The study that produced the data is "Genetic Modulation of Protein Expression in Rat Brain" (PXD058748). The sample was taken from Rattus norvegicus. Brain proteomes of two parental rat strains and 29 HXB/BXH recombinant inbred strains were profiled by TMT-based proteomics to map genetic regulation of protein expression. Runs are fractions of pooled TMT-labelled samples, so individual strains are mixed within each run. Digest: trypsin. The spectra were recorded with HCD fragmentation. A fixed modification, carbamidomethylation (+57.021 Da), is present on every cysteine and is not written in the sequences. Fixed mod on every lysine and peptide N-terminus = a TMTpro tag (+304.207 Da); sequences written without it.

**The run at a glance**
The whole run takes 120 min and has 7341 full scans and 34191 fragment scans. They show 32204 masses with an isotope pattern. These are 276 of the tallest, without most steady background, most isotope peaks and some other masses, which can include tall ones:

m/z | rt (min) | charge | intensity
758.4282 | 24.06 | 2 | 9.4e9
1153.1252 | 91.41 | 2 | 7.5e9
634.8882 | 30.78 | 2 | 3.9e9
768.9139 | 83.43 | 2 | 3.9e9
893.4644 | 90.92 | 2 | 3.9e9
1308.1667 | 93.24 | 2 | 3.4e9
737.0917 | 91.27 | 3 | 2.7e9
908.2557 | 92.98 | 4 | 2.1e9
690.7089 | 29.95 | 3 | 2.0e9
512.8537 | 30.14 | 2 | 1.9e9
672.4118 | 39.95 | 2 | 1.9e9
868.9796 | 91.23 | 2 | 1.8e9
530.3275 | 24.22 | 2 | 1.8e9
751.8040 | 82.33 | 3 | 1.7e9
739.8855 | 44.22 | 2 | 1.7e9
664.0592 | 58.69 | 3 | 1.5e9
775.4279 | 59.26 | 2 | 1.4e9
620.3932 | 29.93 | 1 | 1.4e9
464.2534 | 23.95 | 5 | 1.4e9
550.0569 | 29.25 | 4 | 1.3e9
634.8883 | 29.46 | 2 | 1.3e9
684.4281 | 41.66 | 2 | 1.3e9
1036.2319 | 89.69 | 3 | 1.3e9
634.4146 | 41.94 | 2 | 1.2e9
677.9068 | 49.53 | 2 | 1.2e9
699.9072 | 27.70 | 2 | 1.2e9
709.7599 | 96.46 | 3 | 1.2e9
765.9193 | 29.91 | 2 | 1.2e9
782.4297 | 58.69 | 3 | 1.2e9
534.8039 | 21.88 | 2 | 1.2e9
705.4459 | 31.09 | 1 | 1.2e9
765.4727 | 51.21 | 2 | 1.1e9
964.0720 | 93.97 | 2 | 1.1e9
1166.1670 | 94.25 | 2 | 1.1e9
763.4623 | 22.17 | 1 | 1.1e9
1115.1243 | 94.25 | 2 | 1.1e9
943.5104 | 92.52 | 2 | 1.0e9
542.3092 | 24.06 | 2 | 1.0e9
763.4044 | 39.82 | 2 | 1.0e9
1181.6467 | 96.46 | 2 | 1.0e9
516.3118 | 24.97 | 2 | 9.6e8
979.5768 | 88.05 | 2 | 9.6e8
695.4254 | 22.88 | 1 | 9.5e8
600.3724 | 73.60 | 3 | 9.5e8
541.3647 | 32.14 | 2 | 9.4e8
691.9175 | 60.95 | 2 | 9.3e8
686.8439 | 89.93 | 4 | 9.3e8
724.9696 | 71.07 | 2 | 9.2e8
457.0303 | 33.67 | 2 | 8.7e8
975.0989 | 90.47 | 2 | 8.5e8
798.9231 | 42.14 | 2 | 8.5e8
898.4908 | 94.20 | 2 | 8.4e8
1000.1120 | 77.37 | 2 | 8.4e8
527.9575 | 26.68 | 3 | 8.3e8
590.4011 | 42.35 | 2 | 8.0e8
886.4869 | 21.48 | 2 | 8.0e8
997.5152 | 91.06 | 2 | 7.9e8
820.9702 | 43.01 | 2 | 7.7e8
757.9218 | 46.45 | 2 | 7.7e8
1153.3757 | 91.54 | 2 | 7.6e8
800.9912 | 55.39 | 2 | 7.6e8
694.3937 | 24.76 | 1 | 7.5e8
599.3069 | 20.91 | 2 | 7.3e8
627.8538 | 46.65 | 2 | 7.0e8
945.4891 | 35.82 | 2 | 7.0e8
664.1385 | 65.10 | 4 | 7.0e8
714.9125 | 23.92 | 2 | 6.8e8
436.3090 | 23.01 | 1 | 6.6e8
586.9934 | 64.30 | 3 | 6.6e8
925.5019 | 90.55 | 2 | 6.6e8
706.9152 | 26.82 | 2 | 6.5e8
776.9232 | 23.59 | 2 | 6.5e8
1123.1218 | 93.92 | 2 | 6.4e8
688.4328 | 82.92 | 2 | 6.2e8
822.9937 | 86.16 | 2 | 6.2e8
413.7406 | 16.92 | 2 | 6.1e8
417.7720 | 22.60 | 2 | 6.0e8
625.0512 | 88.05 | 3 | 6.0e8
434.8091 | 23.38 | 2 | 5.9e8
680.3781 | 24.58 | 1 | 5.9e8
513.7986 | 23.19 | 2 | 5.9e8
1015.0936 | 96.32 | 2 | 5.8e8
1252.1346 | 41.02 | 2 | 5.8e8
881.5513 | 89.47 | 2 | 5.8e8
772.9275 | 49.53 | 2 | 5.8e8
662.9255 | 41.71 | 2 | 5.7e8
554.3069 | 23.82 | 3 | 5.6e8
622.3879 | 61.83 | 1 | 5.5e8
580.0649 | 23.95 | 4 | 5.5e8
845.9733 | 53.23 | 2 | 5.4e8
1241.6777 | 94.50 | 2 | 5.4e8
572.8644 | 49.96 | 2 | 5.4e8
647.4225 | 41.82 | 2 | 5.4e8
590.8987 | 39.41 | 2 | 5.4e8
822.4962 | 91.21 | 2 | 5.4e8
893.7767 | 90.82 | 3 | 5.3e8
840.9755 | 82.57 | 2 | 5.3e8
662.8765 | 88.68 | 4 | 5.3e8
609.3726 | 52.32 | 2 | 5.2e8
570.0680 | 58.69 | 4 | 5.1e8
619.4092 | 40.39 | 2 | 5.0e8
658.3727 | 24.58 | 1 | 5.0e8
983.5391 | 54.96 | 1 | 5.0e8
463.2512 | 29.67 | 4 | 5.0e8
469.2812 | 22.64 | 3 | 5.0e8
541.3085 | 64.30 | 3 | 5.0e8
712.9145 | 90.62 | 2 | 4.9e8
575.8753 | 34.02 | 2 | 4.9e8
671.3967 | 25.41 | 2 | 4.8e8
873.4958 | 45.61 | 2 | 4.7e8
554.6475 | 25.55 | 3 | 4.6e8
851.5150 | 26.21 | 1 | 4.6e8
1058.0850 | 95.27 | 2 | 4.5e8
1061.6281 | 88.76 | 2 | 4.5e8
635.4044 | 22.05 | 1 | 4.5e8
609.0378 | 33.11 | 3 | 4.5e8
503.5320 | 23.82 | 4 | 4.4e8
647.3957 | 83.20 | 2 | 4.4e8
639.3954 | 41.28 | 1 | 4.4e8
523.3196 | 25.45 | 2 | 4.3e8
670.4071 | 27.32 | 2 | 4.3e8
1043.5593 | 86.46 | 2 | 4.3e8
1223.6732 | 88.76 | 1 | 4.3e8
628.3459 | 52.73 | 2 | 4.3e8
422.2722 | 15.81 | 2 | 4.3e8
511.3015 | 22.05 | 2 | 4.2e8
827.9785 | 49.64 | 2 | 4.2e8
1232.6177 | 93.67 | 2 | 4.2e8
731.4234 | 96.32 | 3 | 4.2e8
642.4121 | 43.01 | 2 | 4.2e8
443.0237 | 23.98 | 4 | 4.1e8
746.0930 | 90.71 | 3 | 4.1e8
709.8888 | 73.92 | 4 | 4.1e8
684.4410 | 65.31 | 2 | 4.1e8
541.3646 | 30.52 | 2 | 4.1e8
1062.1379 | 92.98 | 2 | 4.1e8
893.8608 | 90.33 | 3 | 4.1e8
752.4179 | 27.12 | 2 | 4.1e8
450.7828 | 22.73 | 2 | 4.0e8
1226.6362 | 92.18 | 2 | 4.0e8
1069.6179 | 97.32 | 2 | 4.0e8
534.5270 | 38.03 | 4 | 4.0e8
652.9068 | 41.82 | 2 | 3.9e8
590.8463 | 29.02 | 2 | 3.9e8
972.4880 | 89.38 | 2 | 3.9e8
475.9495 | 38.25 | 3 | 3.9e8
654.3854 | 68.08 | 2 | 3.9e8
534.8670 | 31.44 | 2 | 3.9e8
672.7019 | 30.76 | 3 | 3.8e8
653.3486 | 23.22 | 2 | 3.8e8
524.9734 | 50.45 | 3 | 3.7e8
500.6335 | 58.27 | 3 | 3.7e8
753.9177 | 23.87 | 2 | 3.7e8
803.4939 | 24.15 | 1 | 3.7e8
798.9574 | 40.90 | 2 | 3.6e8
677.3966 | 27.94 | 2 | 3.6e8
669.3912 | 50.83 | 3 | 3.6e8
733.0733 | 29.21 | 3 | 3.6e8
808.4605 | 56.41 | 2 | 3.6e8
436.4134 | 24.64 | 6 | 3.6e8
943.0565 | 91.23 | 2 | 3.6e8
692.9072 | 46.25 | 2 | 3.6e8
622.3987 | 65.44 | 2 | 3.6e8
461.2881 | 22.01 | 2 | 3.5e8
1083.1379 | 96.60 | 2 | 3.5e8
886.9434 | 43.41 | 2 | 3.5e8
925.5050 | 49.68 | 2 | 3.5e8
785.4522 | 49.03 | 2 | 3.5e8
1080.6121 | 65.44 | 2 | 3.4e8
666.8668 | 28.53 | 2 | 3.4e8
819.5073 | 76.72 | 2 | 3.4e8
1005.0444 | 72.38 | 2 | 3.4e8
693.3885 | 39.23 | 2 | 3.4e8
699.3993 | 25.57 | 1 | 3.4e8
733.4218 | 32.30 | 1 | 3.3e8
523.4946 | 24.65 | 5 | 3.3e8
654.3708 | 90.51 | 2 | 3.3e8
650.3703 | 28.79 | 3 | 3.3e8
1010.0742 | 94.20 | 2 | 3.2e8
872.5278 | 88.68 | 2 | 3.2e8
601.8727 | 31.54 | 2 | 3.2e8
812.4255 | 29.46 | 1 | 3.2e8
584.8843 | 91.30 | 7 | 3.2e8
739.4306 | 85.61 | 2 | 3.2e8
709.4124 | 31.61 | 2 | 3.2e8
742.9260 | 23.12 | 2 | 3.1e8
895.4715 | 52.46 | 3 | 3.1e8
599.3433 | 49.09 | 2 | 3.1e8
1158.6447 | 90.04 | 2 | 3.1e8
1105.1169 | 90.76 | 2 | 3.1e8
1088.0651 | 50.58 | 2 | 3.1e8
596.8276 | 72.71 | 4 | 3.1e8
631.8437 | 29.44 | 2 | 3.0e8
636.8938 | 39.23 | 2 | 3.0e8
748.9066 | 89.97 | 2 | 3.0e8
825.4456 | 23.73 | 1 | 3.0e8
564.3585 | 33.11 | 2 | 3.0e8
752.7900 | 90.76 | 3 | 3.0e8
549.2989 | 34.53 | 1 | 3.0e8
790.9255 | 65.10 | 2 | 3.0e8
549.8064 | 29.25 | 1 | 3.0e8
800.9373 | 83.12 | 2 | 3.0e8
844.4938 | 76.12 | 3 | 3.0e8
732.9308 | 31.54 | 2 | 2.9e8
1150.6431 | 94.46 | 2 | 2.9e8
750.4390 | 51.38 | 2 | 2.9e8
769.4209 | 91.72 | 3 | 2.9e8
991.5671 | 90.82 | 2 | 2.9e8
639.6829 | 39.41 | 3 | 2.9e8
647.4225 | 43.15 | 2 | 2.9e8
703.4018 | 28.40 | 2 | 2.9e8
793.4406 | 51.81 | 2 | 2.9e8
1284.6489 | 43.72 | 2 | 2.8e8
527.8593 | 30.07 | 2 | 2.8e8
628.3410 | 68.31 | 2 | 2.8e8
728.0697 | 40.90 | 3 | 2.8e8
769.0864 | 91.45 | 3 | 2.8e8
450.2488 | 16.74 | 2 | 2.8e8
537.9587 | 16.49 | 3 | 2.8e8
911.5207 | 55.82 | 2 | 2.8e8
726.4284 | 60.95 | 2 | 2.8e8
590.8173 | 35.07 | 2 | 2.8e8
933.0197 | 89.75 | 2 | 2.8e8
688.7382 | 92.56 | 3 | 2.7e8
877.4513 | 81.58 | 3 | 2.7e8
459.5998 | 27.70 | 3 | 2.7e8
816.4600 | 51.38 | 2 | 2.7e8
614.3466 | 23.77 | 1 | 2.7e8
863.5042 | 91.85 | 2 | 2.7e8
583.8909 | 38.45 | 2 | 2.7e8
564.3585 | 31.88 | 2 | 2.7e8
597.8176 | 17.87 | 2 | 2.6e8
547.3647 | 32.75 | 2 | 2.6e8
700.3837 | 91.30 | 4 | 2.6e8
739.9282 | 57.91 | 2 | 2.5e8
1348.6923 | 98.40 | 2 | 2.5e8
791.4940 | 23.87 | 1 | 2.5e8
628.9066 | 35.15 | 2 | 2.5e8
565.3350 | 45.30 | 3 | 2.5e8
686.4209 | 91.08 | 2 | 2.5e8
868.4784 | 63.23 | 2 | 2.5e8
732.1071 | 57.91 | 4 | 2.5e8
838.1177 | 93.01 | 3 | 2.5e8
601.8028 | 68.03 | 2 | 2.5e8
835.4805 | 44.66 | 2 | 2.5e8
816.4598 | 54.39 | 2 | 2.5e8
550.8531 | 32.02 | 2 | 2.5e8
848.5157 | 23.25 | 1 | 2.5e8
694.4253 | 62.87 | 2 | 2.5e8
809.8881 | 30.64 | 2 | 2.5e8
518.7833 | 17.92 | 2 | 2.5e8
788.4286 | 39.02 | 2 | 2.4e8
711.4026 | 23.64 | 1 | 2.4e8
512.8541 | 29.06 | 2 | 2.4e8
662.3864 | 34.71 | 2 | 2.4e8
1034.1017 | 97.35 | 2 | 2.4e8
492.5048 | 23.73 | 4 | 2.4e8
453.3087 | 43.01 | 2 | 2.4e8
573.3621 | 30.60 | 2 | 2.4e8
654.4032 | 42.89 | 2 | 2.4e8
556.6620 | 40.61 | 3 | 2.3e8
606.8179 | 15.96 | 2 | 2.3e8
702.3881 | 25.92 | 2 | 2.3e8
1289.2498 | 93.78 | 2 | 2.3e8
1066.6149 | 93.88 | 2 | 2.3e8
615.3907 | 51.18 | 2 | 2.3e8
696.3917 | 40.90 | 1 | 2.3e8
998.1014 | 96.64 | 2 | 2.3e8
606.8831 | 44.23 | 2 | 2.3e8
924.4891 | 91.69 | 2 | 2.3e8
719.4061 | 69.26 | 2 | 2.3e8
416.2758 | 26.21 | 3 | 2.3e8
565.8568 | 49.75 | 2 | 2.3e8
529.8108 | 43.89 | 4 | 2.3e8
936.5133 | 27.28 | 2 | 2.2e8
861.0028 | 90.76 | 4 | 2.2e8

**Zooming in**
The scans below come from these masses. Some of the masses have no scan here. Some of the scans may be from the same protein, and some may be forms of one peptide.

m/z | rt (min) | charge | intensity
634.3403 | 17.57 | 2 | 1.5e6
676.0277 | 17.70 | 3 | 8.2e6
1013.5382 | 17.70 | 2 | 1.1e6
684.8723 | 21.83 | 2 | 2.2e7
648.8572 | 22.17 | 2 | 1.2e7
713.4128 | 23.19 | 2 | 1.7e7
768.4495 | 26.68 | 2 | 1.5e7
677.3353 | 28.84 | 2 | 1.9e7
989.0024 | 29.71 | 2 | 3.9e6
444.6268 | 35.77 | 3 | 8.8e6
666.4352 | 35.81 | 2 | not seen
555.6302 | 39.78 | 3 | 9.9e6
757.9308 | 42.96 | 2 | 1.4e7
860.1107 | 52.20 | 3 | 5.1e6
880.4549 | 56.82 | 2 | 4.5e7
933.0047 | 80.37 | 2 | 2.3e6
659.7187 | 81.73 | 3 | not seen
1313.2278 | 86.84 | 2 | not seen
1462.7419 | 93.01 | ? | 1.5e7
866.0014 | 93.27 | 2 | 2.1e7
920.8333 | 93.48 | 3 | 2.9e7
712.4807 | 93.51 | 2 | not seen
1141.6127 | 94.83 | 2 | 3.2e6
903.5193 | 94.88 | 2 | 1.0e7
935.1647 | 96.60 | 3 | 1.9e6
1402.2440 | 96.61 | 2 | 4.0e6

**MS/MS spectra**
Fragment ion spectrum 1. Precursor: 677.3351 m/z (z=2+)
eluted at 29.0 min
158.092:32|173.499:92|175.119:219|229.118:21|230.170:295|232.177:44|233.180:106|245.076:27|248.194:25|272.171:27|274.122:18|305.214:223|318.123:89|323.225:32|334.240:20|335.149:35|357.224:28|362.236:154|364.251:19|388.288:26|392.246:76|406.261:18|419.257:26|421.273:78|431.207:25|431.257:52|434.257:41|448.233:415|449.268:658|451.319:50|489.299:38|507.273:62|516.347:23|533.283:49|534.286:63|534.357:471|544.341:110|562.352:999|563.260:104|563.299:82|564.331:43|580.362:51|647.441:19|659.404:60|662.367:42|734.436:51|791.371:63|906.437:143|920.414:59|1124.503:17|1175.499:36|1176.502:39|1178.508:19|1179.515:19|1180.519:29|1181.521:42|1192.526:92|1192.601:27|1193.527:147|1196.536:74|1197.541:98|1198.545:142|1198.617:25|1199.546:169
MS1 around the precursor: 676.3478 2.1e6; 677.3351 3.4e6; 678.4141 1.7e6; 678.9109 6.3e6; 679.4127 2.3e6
Ion assignments: y_1-NH3 = 158.092; y_1 = 175.119; cleaved tag = 305.214; y_2-NH3 = 318.123; y_2 = 335.149; a_1 = 406.261; y_3-NH3 = 431.207; b_1 = 434.257; y_3 = 448.233; y_4 = 563.260; b_2 = 563.299; b_3 = 662.367; y_6 = 791.371; b_5 = 906.437; y_7 = 920.414
Peptide call: EEVEDLCR, probability 99%
From: Delta-1-pyrroline-5-carboxylate synthase (Aldh18a1, A0A8I6AAN3)

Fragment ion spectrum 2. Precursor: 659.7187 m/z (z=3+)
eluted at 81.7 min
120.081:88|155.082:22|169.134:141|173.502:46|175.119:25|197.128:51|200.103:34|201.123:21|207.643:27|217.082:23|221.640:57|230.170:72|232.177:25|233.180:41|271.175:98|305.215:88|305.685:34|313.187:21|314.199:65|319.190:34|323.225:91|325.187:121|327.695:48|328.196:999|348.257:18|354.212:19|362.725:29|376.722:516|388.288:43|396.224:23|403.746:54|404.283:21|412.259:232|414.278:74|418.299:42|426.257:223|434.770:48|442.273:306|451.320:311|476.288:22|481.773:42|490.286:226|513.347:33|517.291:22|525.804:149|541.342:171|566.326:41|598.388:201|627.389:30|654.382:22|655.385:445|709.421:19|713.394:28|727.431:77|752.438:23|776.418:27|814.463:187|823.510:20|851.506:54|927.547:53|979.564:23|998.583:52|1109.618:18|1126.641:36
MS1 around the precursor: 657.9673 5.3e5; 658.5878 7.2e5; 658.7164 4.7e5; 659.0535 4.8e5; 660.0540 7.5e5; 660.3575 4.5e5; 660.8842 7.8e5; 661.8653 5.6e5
Ion assignments: imm F = 120.081; int(PV-CO) = 169.134; int(PV) = 197.128; int(QA) = 200.103; int(LS) = 201.123; int(SE) = 217.082; b_1^2+ = 221.640; b_2^2+ = 271.175; cleaved tag = 305.215; int(QAL) = 313.187; b_3-H2O^2+ = 319.190; int(PVQ) = 325.187; b_3^2+ = 328.196; b_4^2+ = 376.722; int(PVQA) = 396.224; a_1 = 414.278; b_5^2+ = 426.257; b_1 = 442.273; y_1 = 451.320; b_6-NH3^2+ = 481.773; b_6^2+ = 490.286; a_2 = 513.347; b_7-NH3^2+ = 517.291; b_7^2+ = 525.804; b_2 = 541.342; y_2 = 598.388; a_3 = 627.389; b_3 = 655.385; y_3-H2O = 709.421; y_3 = 727.431; b_4 = 752.438; y_4 = 814.463; a_5 = 823.510; b_5 = 851.506; y_5 = 927.547; b_6 = 979.564; y_6 = 998.583; y_7-NH3 = 1109.618; y_7 = 1126.641
Peptide call: HVNPVQALSEFK, probability 99%
From: Catenin alpha-1 (Ctnna1, Q5U302)

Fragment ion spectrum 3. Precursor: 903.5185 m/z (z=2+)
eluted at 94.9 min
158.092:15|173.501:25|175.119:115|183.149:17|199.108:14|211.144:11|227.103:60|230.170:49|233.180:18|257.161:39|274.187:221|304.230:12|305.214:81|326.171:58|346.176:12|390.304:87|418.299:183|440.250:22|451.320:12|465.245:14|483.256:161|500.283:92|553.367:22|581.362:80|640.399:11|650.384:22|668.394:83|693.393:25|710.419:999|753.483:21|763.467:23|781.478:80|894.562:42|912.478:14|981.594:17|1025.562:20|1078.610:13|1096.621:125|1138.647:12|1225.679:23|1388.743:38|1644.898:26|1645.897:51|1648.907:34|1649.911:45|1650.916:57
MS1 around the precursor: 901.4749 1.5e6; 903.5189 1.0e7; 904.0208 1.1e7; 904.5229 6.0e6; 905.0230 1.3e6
Ion assignments: y_1-NH3 = 158.092; y_1 = 175.119; int(PI-CO) = 183.149; int(PE-CO) = 199.108; int(PI) = 211.144; int(PE) = 227.103; y_2-NH3 = 257.161; y_2 = 274.187; cleaved tag = 305.214; int(DPI) = 326.171; a_1 = 390.304; b_1 = 418.299; y_4-NH3 = 483.256; y_4 = 500.283; a_2 = 553.367; b_2 = 581.362; a_3 = 640.399; b_3-H2O = 650.384; b_3 = 668.394; y_6-NH3 = 693.393; y_6 = 710.419; a_4 = 753.483; b_4-H2O = 763.467; b_4 = 781.478; b_5 = 894.562; y_8 = 912.478; b_6 = 981.594; y_9 = 1025.562; b_7-H2O = 1078.610; b_7 = 1096.621; y_10 = 1138.647; y_11 = 1225.679; y_12 = 1388.743
Peptide call: LYSLLSDPIPEVR, probability 99%
From: Regulatory associated protein of MTOR, complex 1 (Rptor, D3ZDU2)

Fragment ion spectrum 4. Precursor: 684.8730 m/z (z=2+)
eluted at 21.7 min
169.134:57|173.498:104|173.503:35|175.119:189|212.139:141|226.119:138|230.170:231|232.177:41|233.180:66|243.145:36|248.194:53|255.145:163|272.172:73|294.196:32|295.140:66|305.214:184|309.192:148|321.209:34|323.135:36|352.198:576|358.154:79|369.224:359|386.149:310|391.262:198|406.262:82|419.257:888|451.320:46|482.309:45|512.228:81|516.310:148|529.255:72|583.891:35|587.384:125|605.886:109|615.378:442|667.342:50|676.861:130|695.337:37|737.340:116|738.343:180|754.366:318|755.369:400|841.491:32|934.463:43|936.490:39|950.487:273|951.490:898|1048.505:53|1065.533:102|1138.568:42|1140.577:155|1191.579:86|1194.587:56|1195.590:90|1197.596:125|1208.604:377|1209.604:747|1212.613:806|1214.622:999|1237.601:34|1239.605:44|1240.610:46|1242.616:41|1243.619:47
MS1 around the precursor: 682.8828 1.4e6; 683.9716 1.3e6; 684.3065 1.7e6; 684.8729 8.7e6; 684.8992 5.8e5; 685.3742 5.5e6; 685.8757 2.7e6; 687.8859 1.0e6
Ion assignments: y_1 = 175.119; y_2-NH3 = 255.145; y_2 = 272.172; cleaved tag = 305.214; y_3-NH3 = 352.198; y_3 = 369.224; int(PQC) = 386.149; a_1 = 391.262; b_1 = 419.257; y_4-NH3 = 512.228; b_2 = 516.310; y_4 = 529.255; a_3 = 587.384; b_3 = 615.378; y_6-NH3 = 737.340; y_6 = 754.366; y_8 = 950.487
Peptide call: NPVPQCPPR, probability 99%
From: Ryanodine receptor 2 (Ryr2, B0LPN4)

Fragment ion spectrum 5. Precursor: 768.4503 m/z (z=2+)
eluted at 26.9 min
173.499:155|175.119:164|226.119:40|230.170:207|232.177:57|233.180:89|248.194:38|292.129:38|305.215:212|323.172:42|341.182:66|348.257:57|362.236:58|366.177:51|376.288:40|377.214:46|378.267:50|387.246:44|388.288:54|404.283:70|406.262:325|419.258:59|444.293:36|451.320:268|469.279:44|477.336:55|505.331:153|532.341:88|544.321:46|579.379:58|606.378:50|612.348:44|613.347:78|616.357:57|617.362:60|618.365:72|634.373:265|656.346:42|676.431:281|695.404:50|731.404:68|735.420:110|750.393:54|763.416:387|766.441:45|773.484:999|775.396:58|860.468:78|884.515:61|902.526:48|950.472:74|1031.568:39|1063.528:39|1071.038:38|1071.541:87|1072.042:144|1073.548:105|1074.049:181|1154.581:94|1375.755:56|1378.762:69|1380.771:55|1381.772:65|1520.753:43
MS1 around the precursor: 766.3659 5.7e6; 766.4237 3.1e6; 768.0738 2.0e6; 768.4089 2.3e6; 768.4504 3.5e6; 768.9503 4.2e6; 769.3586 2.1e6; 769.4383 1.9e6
Ion assignments: int(PQ) = 226.119; cleaved tag = 305.215; int(PPQ) = 323.172; a_1 = 378.267; y_4^2+ = 387.246; b_1 = 406.262; y_1 = 451.320; a_2 = 477.336; b_2 = 505.331; y_2 = 579.379; a_3 = 606.378; b_3-H2O = 616.357; b_3 = 634.373; y_3 = 676.431; a_4 = 735.420; b_4 = 763.416; y_4 = 773.484; b_5 = 860.468; y_5-H2O = 884.515; y_5 = 902.526; y_6 = 1031.568
Peptide call: TVEEPPQK, probability 99%
From: 17S U2 SnRNP complex component HTATSF1 (Htatsf1, A6KSQ2)

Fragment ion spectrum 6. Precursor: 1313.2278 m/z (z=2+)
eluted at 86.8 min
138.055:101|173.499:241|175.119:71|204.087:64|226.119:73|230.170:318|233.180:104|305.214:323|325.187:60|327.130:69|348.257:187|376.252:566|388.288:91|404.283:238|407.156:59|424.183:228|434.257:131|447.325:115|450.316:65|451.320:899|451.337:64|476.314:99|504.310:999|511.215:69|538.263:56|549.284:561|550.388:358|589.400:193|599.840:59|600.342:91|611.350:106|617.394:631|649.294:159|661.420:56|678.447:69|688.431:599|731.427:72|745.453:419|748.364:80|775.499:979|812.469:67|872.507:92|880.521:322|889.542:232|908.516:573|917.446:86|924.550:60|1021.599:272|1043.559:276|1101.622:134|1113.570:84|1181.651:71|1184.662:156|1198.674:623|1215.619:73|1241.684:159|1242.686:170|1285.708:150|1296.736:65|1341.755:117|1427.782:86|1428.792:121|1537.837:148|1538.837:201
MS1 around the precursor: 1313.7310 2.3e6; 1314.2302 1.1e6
Ion assignments: int(PQ) = 226.119; cleaved tag = 305.214; int(PQV) = 325.187; int(PDN) = 327.130; a_1 = 348.257; b_1 = 376.252; int(PPDN) = 424.183; y_1 = 451.320; a_2 = 476.314; b_2 = 504.310; y_2 = 550.388; a_3 = 589.400; b_3 = 617.394; int(PPDNPQ) = 649.294; y_3-NH3 = 661.420; y_3 = 678.447; b_4 = 688.431; b_5 = 745.453; y_4 = 775.499; a_6 = 880.521; y_5 = 889.542; b_6 = 908.516; b_7 = 1021.599; y_7 = 1101.622; y_8-NH3 = 1181.651; b_8 = 1184.662; y_8 = 1198.674; b_9 = 1241.684; b_9 M+1 = 1242.686; y_9 = 1285.708; b_11 = 1427.782; b_11 M+1 = 1428.792
Peptide call: AQIAGYLYGVSPPDNPQVK, probability 99%
From: Pre-mRNA-processing-splicing factor 8 (Prpf8, G3V6H2)

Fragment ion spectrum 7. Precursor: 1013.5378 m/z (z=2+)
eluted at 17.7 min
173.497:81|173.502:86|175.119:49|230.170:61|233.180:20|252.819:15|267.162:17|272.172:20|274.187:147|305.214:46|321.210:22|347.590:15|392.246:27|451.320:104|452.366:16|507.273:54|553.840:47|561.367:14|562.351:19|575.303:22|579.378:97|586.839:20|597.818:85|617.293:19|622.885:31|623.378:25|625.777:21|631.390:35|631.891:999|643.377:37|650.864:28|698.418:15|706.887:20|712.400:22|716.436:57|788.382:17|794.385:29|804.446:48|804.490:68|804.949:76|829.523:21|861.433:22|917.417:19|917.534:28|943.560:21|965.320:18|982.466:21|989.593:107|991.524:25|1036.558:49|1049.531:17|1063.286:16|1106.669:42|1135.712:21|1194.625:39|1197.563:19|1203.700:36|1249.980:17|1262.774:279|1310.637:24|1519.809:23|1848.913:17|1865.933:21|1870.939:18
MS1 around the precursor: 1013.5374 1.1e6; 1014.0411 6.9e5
Ion assignments: cleaved tag = 305.214; b_1 = 392.246; y_1 = 451.320; b_2 = 507.273; y_2-H2O = 561.367; y_2-NH3 = 562.351; y_2 = 579.378; y_3 = 716.436; b_12^2+ = 788.382; b_5 = 794.385; y_4 = 829.523; y_5 = 943.560; b_7 = 982.466; b_9 = 1197.563; b_10 = 1310.637; y_11 = 1519.809
Peptide call: SDGTETSTNLHQK, probability 99%
From: Prolyl endopeptidase (Prep, O70196)

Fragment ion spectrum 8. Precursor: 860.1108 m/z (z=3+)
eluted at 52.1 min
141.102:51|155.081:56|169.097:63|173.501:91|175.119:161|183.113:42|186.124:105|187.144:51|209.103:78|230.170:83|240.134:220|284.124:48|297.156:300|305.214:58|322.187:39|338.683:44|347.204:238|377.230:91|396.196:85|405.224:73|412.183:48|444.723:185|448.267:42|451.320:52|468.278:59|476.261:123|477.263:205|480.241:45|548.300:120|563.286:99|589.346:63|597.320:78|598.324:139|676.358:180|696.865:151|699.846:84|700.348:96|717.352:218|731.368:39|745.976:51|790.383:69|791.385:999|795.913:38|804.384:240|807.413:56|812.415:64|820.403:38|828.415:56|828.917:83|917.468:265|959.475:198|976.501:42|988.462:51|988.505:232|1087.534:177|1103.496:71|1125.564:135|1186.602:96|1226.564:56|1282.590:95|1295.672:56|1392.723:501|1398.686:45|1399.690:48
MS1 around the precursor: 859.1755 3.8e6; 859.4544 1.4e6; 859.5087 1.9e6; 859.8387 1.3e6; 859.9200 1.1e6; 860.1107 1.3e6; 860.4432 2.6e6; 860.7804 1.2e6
Ion assignments: int(PA-CO) = 141.102; int(PG) = 155.081; int(PA) = 169.097; y_1 = 175.119; int(HA) = 209.103; int(DPA) = 284.124; int(PAQ) = 297.156; cleaved tag = 305.214; int(LHA) = 322.187; y_3 = 347.204; int(PGLH) = 405.224; int(AQDP) = 412.183; int(PGLHA) = 476.261; b_2 = 477.263; b_3 = 548.300; y_11^2+ = 563.286; int(PGLHAL) = 589.346; b_4 = 676.358; y_14^2+ = 696.865; y_7 = 717.352; b_5 = 791.385; b_13^2+ = 795.913; y_8 = 804.384; y_9 = 917.468; b_7 = 959.475; y_10 = 988.505; b_8 = 1087.534; y_11 = 1125.564; b_9 = 1186.602; y_13 = 1295.672; y_14 = 1392.723
Peptide call: GDAQDPAQVPGLHALSPASDATR, probability 99%
From: Growth factor receptor-bound protein 14 (Grb14, O88900)

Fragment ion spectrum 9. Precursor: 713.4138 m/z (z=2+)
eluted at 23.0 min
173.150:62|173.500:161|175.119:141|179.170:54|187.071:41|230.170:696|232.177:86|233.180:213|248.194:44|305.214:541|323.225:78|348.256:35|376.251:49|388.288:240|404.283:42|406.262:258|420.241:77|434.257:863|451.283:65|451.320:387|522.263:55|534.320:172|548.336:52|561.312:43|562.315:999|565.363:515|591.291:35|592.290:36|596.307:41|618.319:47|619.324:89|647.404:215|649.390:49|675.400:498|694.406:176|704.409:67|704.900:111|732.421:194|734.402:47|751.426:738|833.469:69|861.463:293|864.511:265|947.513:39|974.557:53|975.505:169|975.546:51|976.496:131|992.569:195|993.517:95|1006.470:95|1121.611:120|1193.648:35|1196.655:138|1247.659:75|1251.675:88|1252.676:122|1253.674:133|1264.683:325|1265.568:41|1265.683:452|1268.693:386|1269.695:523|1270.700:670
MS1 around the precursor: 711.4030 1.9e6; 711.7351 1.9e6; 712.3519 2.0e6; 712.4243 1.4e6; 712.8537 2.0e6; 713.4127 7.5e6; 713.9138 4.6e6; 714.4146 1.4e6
Ion assignments: int(GE) = 187.071; cleaved tag = 305.214; a_1 = 406.262; b_1 = 434.257; y_1 = 451.320; a_2 = 534.320; y_2-NH3 = 548.336; b_2 = 562.315; y_2 = 565.363; a_3 = 647.404; b_3 = 675.400; y_3 = 694.406; parent-H2O^2+ = 704.409; parent-NH3^2+ = 704.900; b_4 = 732.421; y_4-NH3 = 734.402; y_4 = 751.426; a_5 = 833.469; b_5 = 861.463; y_5 = 864.511; a_6 = 947.513; y_6-H2O = 974.557; b_6 = 975.505; y_6-NH3 = 975.546; y_6 = 992.569
Peptide call: EQIGENK, probability 99%
From: Microtubule-actin cross-linking factor 1 (Macf1, D3ZHV2)

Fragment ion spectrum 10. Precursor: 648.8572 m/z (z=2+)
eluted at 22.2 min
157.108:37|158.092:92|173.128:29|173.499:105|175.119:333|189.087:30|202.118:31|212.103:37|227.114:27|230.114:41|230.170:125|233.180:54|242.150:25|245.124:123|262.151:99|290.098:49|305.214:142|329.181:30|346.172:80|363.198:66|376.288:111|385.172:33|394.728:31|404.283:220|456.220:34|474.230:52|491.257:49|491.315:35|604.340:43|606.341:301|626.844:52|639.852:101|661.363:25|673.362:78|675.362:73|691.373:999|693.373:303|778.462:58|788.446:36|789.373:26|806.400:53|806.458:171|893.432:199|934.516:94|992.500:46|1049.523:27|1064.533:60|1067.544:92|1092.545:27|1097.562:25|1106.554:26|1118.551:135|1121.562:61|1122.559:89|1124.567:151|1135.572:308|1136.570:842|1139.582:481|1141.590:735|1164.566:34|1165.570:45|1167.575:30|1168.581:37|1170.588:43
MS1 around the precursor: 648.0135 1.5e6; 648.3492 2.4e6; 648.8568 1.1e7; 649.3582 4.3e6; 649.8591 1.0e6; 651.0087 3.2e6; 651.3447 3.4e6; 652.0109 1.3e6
Ion assignments: y_1-H2O = 157.108; y_1-NH3 = 158.092; y_1 = 175.119; int(TS) = 189.087; int(QT-CO) = 202.118; int(QT-H2O) = 212.103; int(QT) = 230.114; int(LQ) = 242.150; y_2-NH3 = 245.124; y_2 = 262.151; int(SDS) = 290.098; cleaved tag = 305.214; int(SLQ) = 329.181; y_3-NH3 = 346.172; y_3 = 363.198; a_1 = 376.288; b_1 = 404.283; y_4-NH3 = 474.230; y_4 = 491.257; b_2 = 491.315; y_5 = 604.340; b_3 = 606.341; parent-H2O^2+ = 639.852; y_6-H2O = 673.362; b_4-H2O = 675.362; y_6 = 691.373; b_4 = 693.373; a_5 = 778.462; b_5-H2O = 788.446; y_7-NH3 = 789.373; y_7 = 806.400; b_5 = 806.458; y_8 = 893.432; b_6 = 934.516
Peptide call: VSDSLQTSR, probability 99%
From: Early endosome antigen 1 (Eea1, A0A8I6AIN6)

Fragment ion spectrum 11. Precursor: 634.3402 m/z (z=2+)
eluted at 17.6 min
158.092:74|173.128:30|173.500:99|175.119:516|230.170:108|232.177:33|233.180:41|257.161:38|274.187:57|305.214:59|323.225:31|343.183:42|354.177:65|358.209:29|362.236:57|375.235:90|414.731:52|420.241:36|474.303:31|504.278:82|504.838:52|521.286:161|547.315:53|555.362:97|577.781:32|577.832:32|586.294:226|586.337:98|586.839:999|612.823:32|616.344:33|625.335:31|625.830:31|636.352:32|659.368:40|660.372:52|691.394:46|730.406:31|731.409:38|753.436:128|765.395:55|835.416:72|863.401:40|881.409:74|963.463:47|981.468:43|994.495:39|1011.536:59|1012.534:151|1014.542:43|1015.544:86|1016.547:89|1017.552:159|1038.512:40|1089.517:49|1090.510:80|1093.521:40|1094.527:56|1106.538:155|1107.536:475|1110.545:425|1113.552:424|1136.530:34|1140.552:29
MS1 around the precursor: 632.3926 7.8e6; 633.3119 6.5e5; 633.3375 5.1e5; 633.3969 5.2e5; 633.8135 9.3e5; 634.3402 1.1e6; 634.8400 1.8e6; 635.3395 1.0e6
Ion assignments: y_1-NH3 = 158.092; y_1 = 175.119; y_2-NH3 = 257.161; y_2 = 274.187; cleaved tag = 305.214; b_1 = 362.236; y_4 = 474.303; b_3 = 547.315; parent-H2O^2+ = 625.335; parent-NH3^2+ = 625.830; b_6-H2O = 863.401; b_6 = 881.409; b_7 = 994.495
Peptide call: GGQCSSLVR, probability 99%
From: Rho guanine nucleotide exchange factor 11 (Arhgef11, Q9ES67)

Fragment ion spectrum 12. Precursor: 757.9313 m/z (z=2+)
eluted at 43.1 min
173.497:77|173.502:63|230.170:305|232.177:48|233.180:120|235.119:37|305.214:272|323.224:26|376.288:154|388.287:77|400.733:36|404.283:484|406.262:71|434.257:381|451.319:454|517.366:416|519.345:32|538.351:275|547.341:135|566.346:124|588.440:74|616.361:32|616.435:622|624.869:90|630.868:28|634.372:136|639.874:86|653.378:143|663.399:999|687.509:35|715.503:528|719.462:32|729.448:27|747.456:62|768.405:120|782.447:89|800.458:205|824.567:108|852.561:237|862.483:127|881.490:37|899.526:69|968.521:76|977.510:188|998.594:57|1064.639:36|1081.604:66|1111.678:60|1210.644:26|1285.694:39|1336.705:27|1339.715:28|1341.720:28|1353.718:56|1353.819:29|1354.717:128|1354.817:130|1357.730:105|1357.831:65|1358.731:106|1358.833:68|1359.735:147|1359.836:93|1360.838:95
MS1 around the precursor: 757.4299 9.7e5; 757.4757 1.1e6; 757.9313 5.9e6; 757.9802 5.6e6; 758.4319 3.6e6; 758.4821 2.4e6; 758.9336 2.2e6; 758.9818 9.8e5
Ion assignments: cleaved tag = 305.214; a_1 = 406.262; b_1 = 434.257; y_1 = 451.319; a_2 = 519.345; y_2 = 538.351; b_2 = 547.341; b_3-H2O = 616.361; b_3 = 634.372; y_3 = 653.378; a_4 = 719.462; b_4-H2O = 729.448; b_4 = 747.456; y_4 = 768.405; b_5 = 862.483; y_5 = 881.490; y_6 = 968.521; b_6 = 977.510; y_7 = 1081.604
Peptide call: EISIDDSK, probability 99%
From: Ryanodine receptor 2 (Ryr2, B0LPN4)

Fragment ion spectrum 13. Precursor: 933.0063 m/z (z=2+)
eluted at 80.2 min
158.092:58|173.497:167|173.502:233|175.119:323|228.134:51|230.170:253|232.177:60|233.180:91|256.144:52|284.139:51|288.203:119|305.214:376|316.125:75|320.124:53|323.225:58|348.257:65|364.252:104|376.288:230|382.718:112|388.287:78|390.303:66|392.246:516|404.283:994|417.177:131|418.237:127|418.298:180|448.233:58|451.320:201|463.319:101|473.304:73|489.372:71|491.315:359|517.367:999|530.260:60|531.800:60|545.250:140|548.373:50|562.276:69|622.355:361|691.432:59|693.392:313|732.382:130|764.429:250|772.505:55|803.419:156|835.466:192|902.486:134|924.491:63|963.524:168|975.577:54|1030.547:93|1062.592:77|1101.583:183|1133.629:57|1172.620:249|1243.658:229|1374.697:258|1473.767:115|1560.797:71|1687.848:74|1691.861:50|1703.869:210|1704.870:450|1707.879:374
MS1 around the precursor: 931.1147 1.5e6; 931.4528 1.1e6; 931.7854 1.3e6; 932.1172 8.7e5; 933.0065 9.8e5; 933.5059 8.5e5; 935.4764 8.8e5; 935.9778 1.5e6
Ion assignments: y_1-NH3 = 158.092; y_1 = 175.119; int(QV) = 228.134; y_2 = 288.203; cleaved tag = 305.214; a_1 = 364.252; b_1 = 392.246; y_3 = 448.233; a_2 = 463.319; b_2-H2O = 473.304; b_2 = 491.315; y_4-NH3 = 545.250; y_4 = 562.276; b_3 = 622.355; b_4 = 693.392; y_6 = 732.382; b_5 = 764.429; y_7 = 803.419; b_6 = 835.466; y_8 = 902.486; parent-NH3^2+ = 924.491; b_7 = 963.524; y_9 = 1030.547; b_8 = 1062.592; y_10 = 1101.583; b_9 = 1133.629; y_11 = 1172.620; y_12 = 1243.658; y_13 = 1374.697; y_14 = 1473.767
Peptide call: SVMAAAQVAGLNCLR, probability 99%
From: Heat shock 70 kDa protein 4L (Hspa4l, F7F2F3)

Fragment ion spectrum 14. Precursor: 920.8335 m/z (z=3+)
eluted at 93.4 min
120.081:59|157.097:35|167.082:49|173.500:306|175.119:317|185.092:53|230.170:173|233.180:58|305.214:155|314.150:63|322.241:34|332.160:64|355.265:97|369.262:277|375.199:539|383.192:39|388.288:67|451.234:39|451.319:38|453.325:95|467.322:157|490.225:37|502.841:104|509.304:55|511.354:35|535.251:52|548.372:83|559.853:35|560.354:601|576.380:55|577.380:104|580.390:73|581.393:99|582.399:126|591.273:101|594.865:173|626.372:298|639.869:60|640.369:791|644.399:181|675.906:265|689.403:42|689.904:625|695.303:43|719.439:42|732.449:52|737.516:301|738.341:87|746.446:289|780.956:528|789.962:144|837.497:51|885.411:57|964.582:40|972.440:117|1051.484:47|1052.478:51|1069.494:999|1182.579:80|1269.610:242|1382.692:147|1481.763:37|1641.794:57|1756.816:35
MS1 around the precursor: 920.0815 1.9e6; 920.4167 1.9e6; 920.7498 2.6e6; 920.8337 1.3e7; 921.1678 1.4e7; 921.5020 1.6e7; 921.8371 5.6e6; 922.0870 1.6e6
Ion assignments: imm F = 120.081; int(PS-CO) = 157.097; int(PS-H2O) = 167.082; y_1 = 175.119; int(PS) = 185.092; cleaved tag = 305.214; int(PSF-H2O) = 314.150; int(PSF) = 332.160; b_1^2+ = 369.262; y_3 = 375.199; int(PVAD) = 383.192; b_3^2+ = 467.322; y_4 = 490.225; b_4^2+ = 502.841; y_9^2+ = 535.251; b_5^2+ = 560.354; y_5 = 591.273; b_6^2+ = 640.369; b_7^2+ = 689.904; int(PSFFTD) = 695.303; b_1 = 737.516; y_6 = 738.341; b_8^2+ = 746.446; b_9-H2O^2+ = 780.956; b_9^2+ = 789.962; b_10-H2O^2+ = 837.497; y_7 = 885.411; y_8 = 972.440; y_9-H2O = 1051.484; y_9 = 1069.494; y_10 = 1182.579; y_11 = 1269.610; y_12 = 1382.692; y_13 = 1481.763; y_14 = 1641.794; y_15 = 1756.816
Peptide call: KPVADCVISIPSFFTDAER, probability 99%
From: Heat shock 70 kDa protein 4L (Hspa4l, F7F2F3)

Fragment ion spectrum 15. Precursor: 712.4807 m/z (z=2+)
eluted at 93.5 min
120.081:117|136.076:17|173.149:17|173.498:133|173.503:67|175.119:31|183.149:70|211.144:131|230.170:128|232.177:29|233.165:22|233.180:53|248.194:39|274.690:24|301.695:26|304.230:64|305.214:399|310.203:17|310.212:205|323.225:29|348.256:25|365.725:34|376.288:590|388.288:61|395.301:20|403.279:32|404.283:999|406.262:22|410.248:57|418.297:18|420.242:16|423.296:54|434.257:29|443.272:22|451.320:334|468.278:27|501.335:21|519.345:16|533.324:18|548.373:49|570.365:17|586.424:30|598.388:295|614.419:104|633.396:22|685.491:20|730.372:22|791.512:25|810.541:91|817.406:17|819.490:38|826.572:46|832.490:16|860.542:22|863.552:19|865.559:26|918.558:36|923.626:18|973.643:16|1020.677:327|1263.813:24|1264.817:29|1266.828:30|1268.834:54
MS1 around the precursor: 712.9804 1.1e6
Ion assignments: imm F = 120.081; int(PL-CO) = 183.149; int(PL) = 211.144; cleaved tag = 305.214; int(PLV) = 310.212; a_1 = 376.288; b_1 = 404.283; int(PLVI) = 423.296; y_1 = 451.320; b_2 = 501.335; int(PLVIF) = 570.365; a_3 = 586.424; y_2 = 598.388; b_3 = 614.419; y_4 = 810.541; b_5 = 826.572; y_5 = 923.626; b_6 = 973.643; y_6 = 1020.677
Peptide call: VPLVIFK, probability 85%
From: Ryanodine receptor 2 (Ryr2, B0LPN4) (or a close relative)

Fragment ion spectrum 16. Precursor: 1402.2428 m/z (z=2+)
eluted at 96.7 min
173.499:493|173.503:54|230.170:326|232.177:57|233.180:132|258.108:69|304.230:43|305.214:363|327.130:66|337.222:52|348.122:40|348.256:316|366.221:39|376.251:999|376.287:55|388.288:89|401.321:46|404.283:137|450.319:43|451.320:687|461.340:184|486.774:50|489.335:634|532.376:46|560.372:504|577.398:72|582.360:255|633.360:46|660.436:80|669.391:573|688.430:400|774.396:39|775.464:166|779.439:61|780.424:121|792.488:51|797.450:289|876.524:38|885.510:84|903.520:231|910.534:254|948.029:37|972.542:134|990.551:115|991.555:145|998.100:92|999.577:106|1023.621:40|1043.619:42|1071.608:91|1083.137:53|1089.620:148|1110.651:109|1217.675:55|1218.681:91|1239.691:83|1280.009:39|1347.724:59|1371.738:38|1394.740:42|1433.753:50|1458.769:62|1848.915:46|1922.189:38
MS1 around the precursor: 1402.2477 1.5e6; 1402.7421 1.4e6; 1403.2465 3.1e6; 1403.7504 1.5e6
Ion assignments: int(QE) = 258.108; cleaved tag = 305.214; int(ESM) = 348.122; a_1 = 348.256; b_1 = 376.251; y_1 = 451.320; a_2 = 461.340; b_2 = 489.335; a_3 = 532.376; b_3 = 560.372; y_2 = 582.360; a_4 = 660.436; y_3 = 669.391; b_4 = 688.430; b_5 = 775.464; y_4-H2O = 779.439; y_4-NH3 = 780.424; y_4 = 797.450; b_6-H2O = 885.510; b_6 = 903.520; y_5 = 910.534; b_7-H2O = 972.542; b_7 = 990.551; y_6 = 1023.621; b_8-H2O = 1071.608; b_8 = 1089.620; y_7 = 1110.651; b_9 = 1217.675; y_8 = 1239.691; b_11 = 1433.753
Peptide call: AIAQSQSVQESMESLLQSMK, probability 99%
From: Microtubule-actin cross-linking factor 1 (Macf1, D3ZHV2)

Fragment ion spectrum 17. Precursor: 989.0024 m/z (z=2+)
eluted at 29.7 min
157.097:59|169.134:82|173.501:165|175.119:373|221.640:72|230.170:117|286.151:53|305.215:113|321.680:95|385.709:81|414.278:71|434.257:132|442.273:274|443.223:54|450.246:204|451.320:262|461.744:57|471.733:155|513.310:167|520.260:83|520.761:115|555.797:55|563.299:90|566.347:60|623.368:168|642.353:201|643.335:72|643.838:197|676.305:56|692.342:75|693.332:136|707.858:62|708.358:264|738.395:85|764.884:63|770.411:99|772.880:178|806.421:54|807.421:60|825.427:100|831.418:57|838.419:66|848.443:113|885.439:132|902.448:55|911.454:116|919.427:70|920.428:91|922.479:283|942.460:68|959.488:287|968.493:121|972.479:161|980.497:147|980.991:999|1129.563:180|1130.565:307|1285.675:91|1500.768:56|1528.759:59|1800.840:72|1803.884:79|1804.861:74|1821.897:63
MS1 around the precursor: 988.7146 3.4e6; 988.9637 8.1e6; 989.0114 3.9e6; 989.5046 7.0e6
Ion assignments: y_1 = 175.119; y_2-NH3 = 286.151; cleaved tag = 305.215; b_1 = 434.257; y_3 = 450.246; b_2 = 563.299; y_10^2+ = 643.335; y_5-NH3 = 676.305; b_3 = 692.342; y_5 = 693.332; y_11^2+ = 707.858; b_4-NH3 = 831.418; b_4 = 848.443; y_7 = 919.427; parent-NH3^2+ = 980.497; y_9 = 1129.563; y_10 = 1285.675
Peptide call: EEERPLPENEFQR, probability 99%
From: Potassium voltage-gated channel subfamily A member 2 (Kcna2, P63142)

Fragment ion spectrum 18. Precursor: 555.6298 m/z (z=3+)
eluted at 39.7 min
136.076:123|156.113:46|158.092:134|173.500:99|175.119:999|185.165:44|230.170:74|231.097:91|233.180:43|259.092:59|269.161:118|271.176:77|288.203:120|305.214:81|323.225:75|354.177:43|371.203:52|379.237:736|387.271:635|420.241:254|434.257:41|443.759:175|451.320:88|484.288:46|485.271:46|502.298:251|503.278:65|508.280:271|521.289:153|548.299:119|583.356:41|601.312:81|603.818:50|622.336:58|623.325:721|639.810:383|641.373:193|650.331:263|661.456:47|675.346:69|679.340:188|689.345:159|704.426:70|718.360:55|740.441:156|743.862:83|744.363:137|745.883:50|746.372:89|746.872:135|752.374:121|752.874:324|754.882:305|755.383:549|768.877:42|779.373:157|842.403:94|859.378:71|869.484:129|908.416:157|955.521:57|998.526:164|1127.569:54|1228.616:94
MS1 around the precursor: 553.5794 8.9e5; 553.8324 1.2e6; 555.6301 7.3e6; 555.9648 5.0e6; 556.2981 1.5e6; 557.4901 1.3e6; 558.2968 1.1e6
Ion assignments: y_1-NH3 = 158.092; y_1 = 175.119; int(TE) = 231.097; int(EE) = 259.092; y_2-NH3 = 271.176; y_2 = 288.203; cleaved tag = 305.214; int(VRD) = 371.203; y_6^2+ = 379.237; y_3 = 387.271; b_1 = 420.241; y_7^2+ = 443.759; y_4-H2O = 484.288; y_4-NH3 = 485.271; y_4 = 502.298; b_2-H2O = 503.278; y_8^2+ = 508.280; b_2 = 521.289; a_3 = 622.336; y_10^2+ = 623.325; b_8^2+ = 639.810; y_5-NH3 = 641.373; b_3 = 650.331; b_9^2+ = 689.345; y_6-NH3 = 740.441; b_10^2+ = 745.883; b_4 = 779.373; y_7-NH3 = 869.484; b_5 = 908.416; y_8-NH3 = 998.526; y_9-NH3 = 1127.569; y_10-NH3 = 1228.616
Peptide call: DTEEEVRDVIR, probability 99%
From: Ryanodine receptor 2 (Ryr2, B0LPN4)

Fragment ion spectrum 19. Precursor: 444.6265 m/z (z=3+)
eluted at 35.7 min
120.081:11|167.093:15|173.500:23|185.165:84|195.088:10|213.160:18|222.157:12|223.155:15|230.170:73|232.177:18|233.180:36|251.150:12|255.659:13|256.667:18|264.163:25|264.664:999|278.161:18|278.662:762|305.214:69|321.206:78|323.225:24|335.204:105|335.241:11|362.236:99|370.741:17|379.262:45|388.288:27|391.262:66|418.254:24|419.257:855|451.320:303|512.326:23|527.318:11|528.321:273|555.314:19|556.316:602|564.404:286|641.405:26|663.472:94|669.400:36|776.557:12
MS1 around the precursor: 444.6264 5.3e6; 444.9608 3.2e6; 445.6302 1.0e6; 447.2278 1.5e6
Ion assignments: int(GH-CO) = 167.093; int(LV-CO) = 185.165; int(GH) = 195.088; int(LV) = 213.160; int(HL-CO) = 223.155; int(HL) = 251.150; b_3^2+ = 278.662; cleaved tag = 305.214; b_4^2+ = 335.204; b_1 = 362.236; a_2 = 391.262; b_2 = 419.257; y_1 = 451.320; a_3 = 528.321; b_3 = 556.316; y_2 = 564.404; a_4 = 641.405; y_3 = 663.472; b_4 = 669.400; y_4 = 776.557
Peptide call: GGHLVLK, probability 98%
From: Transmembrane protein 143 (Tmem143, D3ZSD8)

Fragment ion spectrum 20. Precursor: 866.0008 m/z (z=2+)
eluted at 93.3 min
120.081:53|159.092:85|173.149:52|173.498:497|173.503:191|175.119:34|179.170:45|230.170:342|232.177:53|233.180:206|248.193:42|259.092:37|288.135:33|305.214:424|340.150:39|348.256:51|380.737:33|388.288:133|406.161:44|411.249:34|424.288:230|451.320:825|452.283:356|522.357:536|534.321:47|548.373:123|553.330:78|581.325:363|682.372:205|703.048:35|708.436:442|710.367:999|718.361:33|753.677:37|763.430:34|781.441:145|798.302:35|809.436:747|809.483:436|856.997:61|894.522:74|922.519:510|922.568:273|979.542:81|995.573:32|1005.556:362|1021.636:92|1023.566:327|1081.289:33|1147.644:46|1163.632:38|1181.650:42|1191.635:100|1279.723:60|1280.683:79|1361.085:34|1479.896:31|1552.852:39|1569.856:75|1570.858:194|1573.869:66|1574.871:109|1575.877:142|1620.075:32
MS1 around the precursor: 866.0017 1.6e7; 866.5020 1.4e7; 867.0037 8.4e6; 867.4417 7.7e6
Ion assignments: imm F = 120.081; imm W = 159.092; int(EE) = 259.092; int(TW) = 288.135; cleaved tag = 305.214; a_1 = 424.288; y_1 = 451.320; b_1 = 452.283; y_2 = 522.357; a_2 = 553.330; b_2 = 581.325; a_3 = 682.372; y_3 = 708.436; b_3 = 710.367; a_4 = 781.441; b_4 = 809.436; y_4 = 809.483; parent-H2O^2+ = 856.997; a_5 = 894.522; b_5 = 922.519; y_5 = 922.568; a_6 = 995.573; b_6-H2O = 1005.556; y_6 = 1021.636; b_6 = 1023.566; b_7-H2O = 1191.635; y_8 = 1279.723; b_8 = 1280.683
Peptide call: FEEVLTWAK, probability 99%
From: Microtubule-actin cross-linking factor 1 (Macf1, D3ZHV2)

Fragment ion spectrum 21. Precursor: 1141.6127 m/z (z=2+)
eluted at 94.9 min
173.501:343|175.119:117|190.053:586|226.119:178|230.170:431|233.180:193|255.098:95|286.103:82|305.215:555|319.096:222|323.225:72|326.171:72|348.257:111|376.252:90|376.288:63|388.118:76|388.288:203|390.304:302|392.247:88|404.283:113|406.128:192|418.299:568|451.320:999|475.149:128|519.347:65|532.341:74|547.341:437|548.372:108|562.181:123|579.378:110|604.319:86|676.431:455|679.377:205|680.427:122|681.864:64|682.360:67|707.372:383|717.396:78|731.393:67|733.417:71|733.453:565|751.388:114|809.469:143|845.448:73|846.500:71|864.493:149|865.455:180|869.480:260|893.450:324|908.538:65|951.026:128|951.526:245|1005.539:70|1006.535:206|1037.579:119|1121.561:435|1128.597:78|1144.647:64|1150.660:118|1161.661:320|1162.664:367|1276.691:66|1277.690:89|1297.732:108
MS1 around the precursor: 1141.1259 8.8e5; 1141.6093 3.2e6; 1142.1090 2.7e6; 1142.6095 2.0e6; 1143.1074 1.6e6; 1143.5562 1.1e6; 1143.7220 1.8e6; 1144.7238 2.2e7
Ion assignments: int(PQ) = 226.119; cleaved tag = 305.215; int(IDP) = 326.171; a_1 = 390.304; b_1 = 418.299; y_1 = 451.320; a_2 = 519.347; b_2 = 547.341; y_2 = 579.378; y_3 = 676.431; a_3 = 679.377; b_3 = 707.372; y_4 = 733.453; y_5 = 864.493; a_4 = 865.455; b_4 = 893.450; y_6 = 951.526; b_5 = 1006.535; b_6 = 1121.561; y_8 = 1161.661; y_8 M+1 = 1162.664; y_9 = 1276.691; y_9 M+1 = 1277.690
Peptide call: LECWIDPLSMGPQK, probability 99%
From: Regulatory associated protein of MTOR, complex 1 (Rptor, D3ZDU2)

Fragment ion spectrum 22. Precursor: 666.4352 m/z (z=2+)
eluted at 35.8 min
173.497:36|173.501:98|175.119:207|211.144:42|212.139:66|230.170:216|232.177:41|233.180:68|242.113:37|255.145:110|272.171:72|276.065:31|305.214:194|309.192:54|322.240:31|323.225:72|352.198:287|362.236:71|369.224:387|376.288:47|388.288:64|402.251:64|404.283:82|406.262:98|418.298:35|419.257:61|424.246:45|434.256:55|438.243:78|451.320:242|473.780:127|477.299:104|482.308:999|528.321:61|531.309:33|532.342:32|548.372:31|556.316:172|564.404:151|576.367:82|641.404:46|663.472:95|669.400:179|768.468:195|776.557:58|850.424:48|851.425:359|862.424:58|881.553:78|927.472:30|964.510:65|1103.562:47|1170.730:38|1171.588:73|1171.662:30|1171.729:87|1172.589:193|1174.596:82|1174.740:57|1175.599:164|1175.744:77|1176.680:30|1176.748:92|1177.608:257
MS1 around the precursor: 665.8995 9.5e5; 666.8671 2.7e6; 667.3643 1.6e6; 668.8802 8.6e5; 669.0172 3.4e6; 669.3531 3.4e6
Same neutral mass as scan 19, at another charge and at about the same time. The peaks in common include scan 19's b_1, b_2, b_3, b_4, y_1, y_2, y_3 and y_4.
Ion assignments: cleaved tag = 305.214; b_1 = 362.236; b_2 = 419.257; y_1 = 451.320; a_3 = 528.321; b_3 = 556.316; y_2 = 564.404; a_4 = 641.404; y_3 = 663.472; b_4 = 669.400; b_5 = 768.468; y_4 = 776.557; b_6 = 881.553
Peptide call: GGHLVLK, probability 98%
From: Transmembrane protein 143 (Tmem143, D3ZSD8)
Likely interfering peptide: TAVCDIPPR, charge 2, m/z 666.87; its peaks: y_1 = 175.119; y_2 = 272.171; y_3 = 369.224; b_2 = 477.299; y_4 = 482.308; b_3 = 576.367; b_5 = 851.425; y_8 = 927.472; b_6 = 964.510

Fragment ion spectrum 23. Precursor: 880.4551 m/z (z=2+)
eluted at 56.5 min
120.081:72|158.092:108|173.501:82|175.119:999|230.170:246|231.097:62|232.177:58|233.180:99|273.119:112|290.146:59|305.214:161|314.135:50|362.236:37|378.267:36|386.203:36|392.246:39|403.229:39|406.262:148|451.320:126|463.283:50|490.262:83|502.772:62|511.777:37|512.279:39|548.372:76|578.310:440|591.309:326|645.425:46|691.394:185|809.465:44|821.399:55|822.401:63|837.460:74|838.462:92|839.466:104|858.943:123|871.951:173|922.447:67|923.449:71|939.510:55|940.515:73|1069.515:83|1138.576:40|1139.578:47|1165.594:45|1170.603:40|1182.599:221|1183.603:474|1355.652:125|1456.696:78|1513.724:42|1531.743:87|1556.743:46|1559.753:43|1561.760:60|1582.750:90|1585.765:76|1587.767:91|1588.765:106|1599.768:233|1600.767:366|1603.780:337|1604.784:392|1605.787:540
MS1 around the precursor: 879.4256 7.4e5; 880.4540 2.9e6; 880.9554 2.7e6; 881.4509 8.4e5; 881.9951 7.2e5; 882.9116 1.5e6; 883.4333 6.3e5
Ion assignments: imm F = 120.081; y_1-NH3 = 158.092; y_1 = 175.119; int(TE) = 231.097; y_2-NH3 = 273.119; y_2 = 290.146; cleaved tag = 305.214; a_1 = 378.267; y_3-NH3 = 386.203; y_3 = 403.229; b_1 = 406.262; b_2 = 463.283; y_4 = 490.262; b_3 = 578.310; y_5 = 591.309; b_4 = 691.394; y_7 = 821.399; b_5 = 838.462; y_8 = 922.447; y_8 M+1 = 923.449; b_6 = 939.510; y_9 = 1069.515; y_10 = 1182.599
Peptide call: TGDIFTTETSIDR, probability 99%
From: Protocadherin 1 (Pcdh1, A0A8I5XVV3)

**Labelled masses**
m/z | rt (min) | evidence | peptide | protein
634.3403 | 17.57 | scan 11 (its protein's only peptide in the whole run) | GGQCSSLVR | Arhgef11 (rests on one peptide)
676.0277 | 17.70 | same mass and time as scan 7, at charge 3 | SDGTETSTNLHQK | Prep
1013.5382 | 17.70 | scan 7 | SDGTETSTNLHQK | Prep
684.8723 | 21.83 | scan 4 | NPVPQCPPR | Ryr2
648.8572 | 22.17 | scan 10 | VSDSLQTSR | Eea1
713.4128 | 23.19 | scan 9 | EQIGENK | Macf1
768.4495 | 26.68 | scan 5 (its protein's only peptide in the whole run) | TVEEPPQK | Htatsf1 (rests on one peptide)
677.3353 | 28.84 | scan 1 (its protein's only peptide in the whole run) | EEVEDLCR | Aldh18a1 (rests on one peptide)
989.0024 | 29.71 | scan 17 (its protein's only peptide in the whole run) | EEERPLPENEFQR | Kcna2 (rests on one peptide)
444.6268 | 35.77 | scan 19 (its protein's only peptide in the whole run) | GGHLVLK | Tmem143 (rests on one peptide)
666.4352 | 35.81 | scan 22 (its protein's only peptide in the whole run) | GGHLVLK | Tmem143 (rests on one peptide)
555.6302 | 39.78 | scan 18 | DTEEEVRDVIR | Ryr2
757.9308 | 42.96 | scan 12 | EISIDDSK | Ryr2
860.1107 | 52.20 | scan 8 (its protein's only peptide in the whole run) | GDAQDPAQVPGLHALSPASDATR | Grb14 (rests on one peptide)
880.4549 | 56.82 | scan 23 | TGDIFTTETSIDR | Pcdh1
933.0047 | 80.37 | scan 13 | SVMAAAQVAGLNCLR | Hspa4l
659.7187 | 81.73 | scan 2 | HVNPVQALSEFK | Ctnna1
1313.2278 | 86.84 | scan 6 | AQIAGYLYGVSPPDNPQVK | Prpf8
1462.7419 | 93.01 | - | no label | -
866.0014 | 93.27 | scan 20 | FEEVLTWAK | Macf1
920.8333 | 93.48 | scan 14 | KPVADCVISIPSFFTDAER | Hspa4l
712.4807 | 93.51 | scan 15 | VPLVIFK | Ryr2 (or a close relative)
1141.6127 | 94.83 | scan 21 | LECWIDPLSMGPQK | Rptor
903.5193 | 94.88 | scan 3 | LYSLLSDPIPEVR | Rptor
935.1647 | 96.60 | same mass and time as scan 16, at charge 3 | AIAQSQSVQESMESLLQSMK | Macf1
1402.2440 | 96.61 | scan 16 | AIAQSQSVQESMESLLQSMK | Macf1

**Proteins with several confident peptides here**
- Scans 3 and 21: 2 peptides of Regulatory associated protein of MTOR, complex 1 (Rptor, D3ZDU2). These scans cover residues 102-115 and 622-634 of its 1353 residues.
- Scans 4, 12, 15 and 18: 4 peptides of Ryanodine receptor 2 (Ryr2, B0LPN4). These scans cover residues 1571-1579, 1861-1868, 3492-3502 and 4583-4589 of its 4955 residues. 1 of the peptides could also come from a close relative.
- Scans 9, 16 and 20: 3 peptides of Microtubule-actin cross-linking factor 1 (Macf1, D3ZHV2). These scans cover residues 2043-2062, 4901-4909 and 5184-5190 of its 5430 residues.
- Scans 13 and 14: 2 peptides of Heat shock 70 kDa protein 4L (Hspa4l, F7F2F3). These scans cover residues 314-332 and 334-348 of its 1017 residues.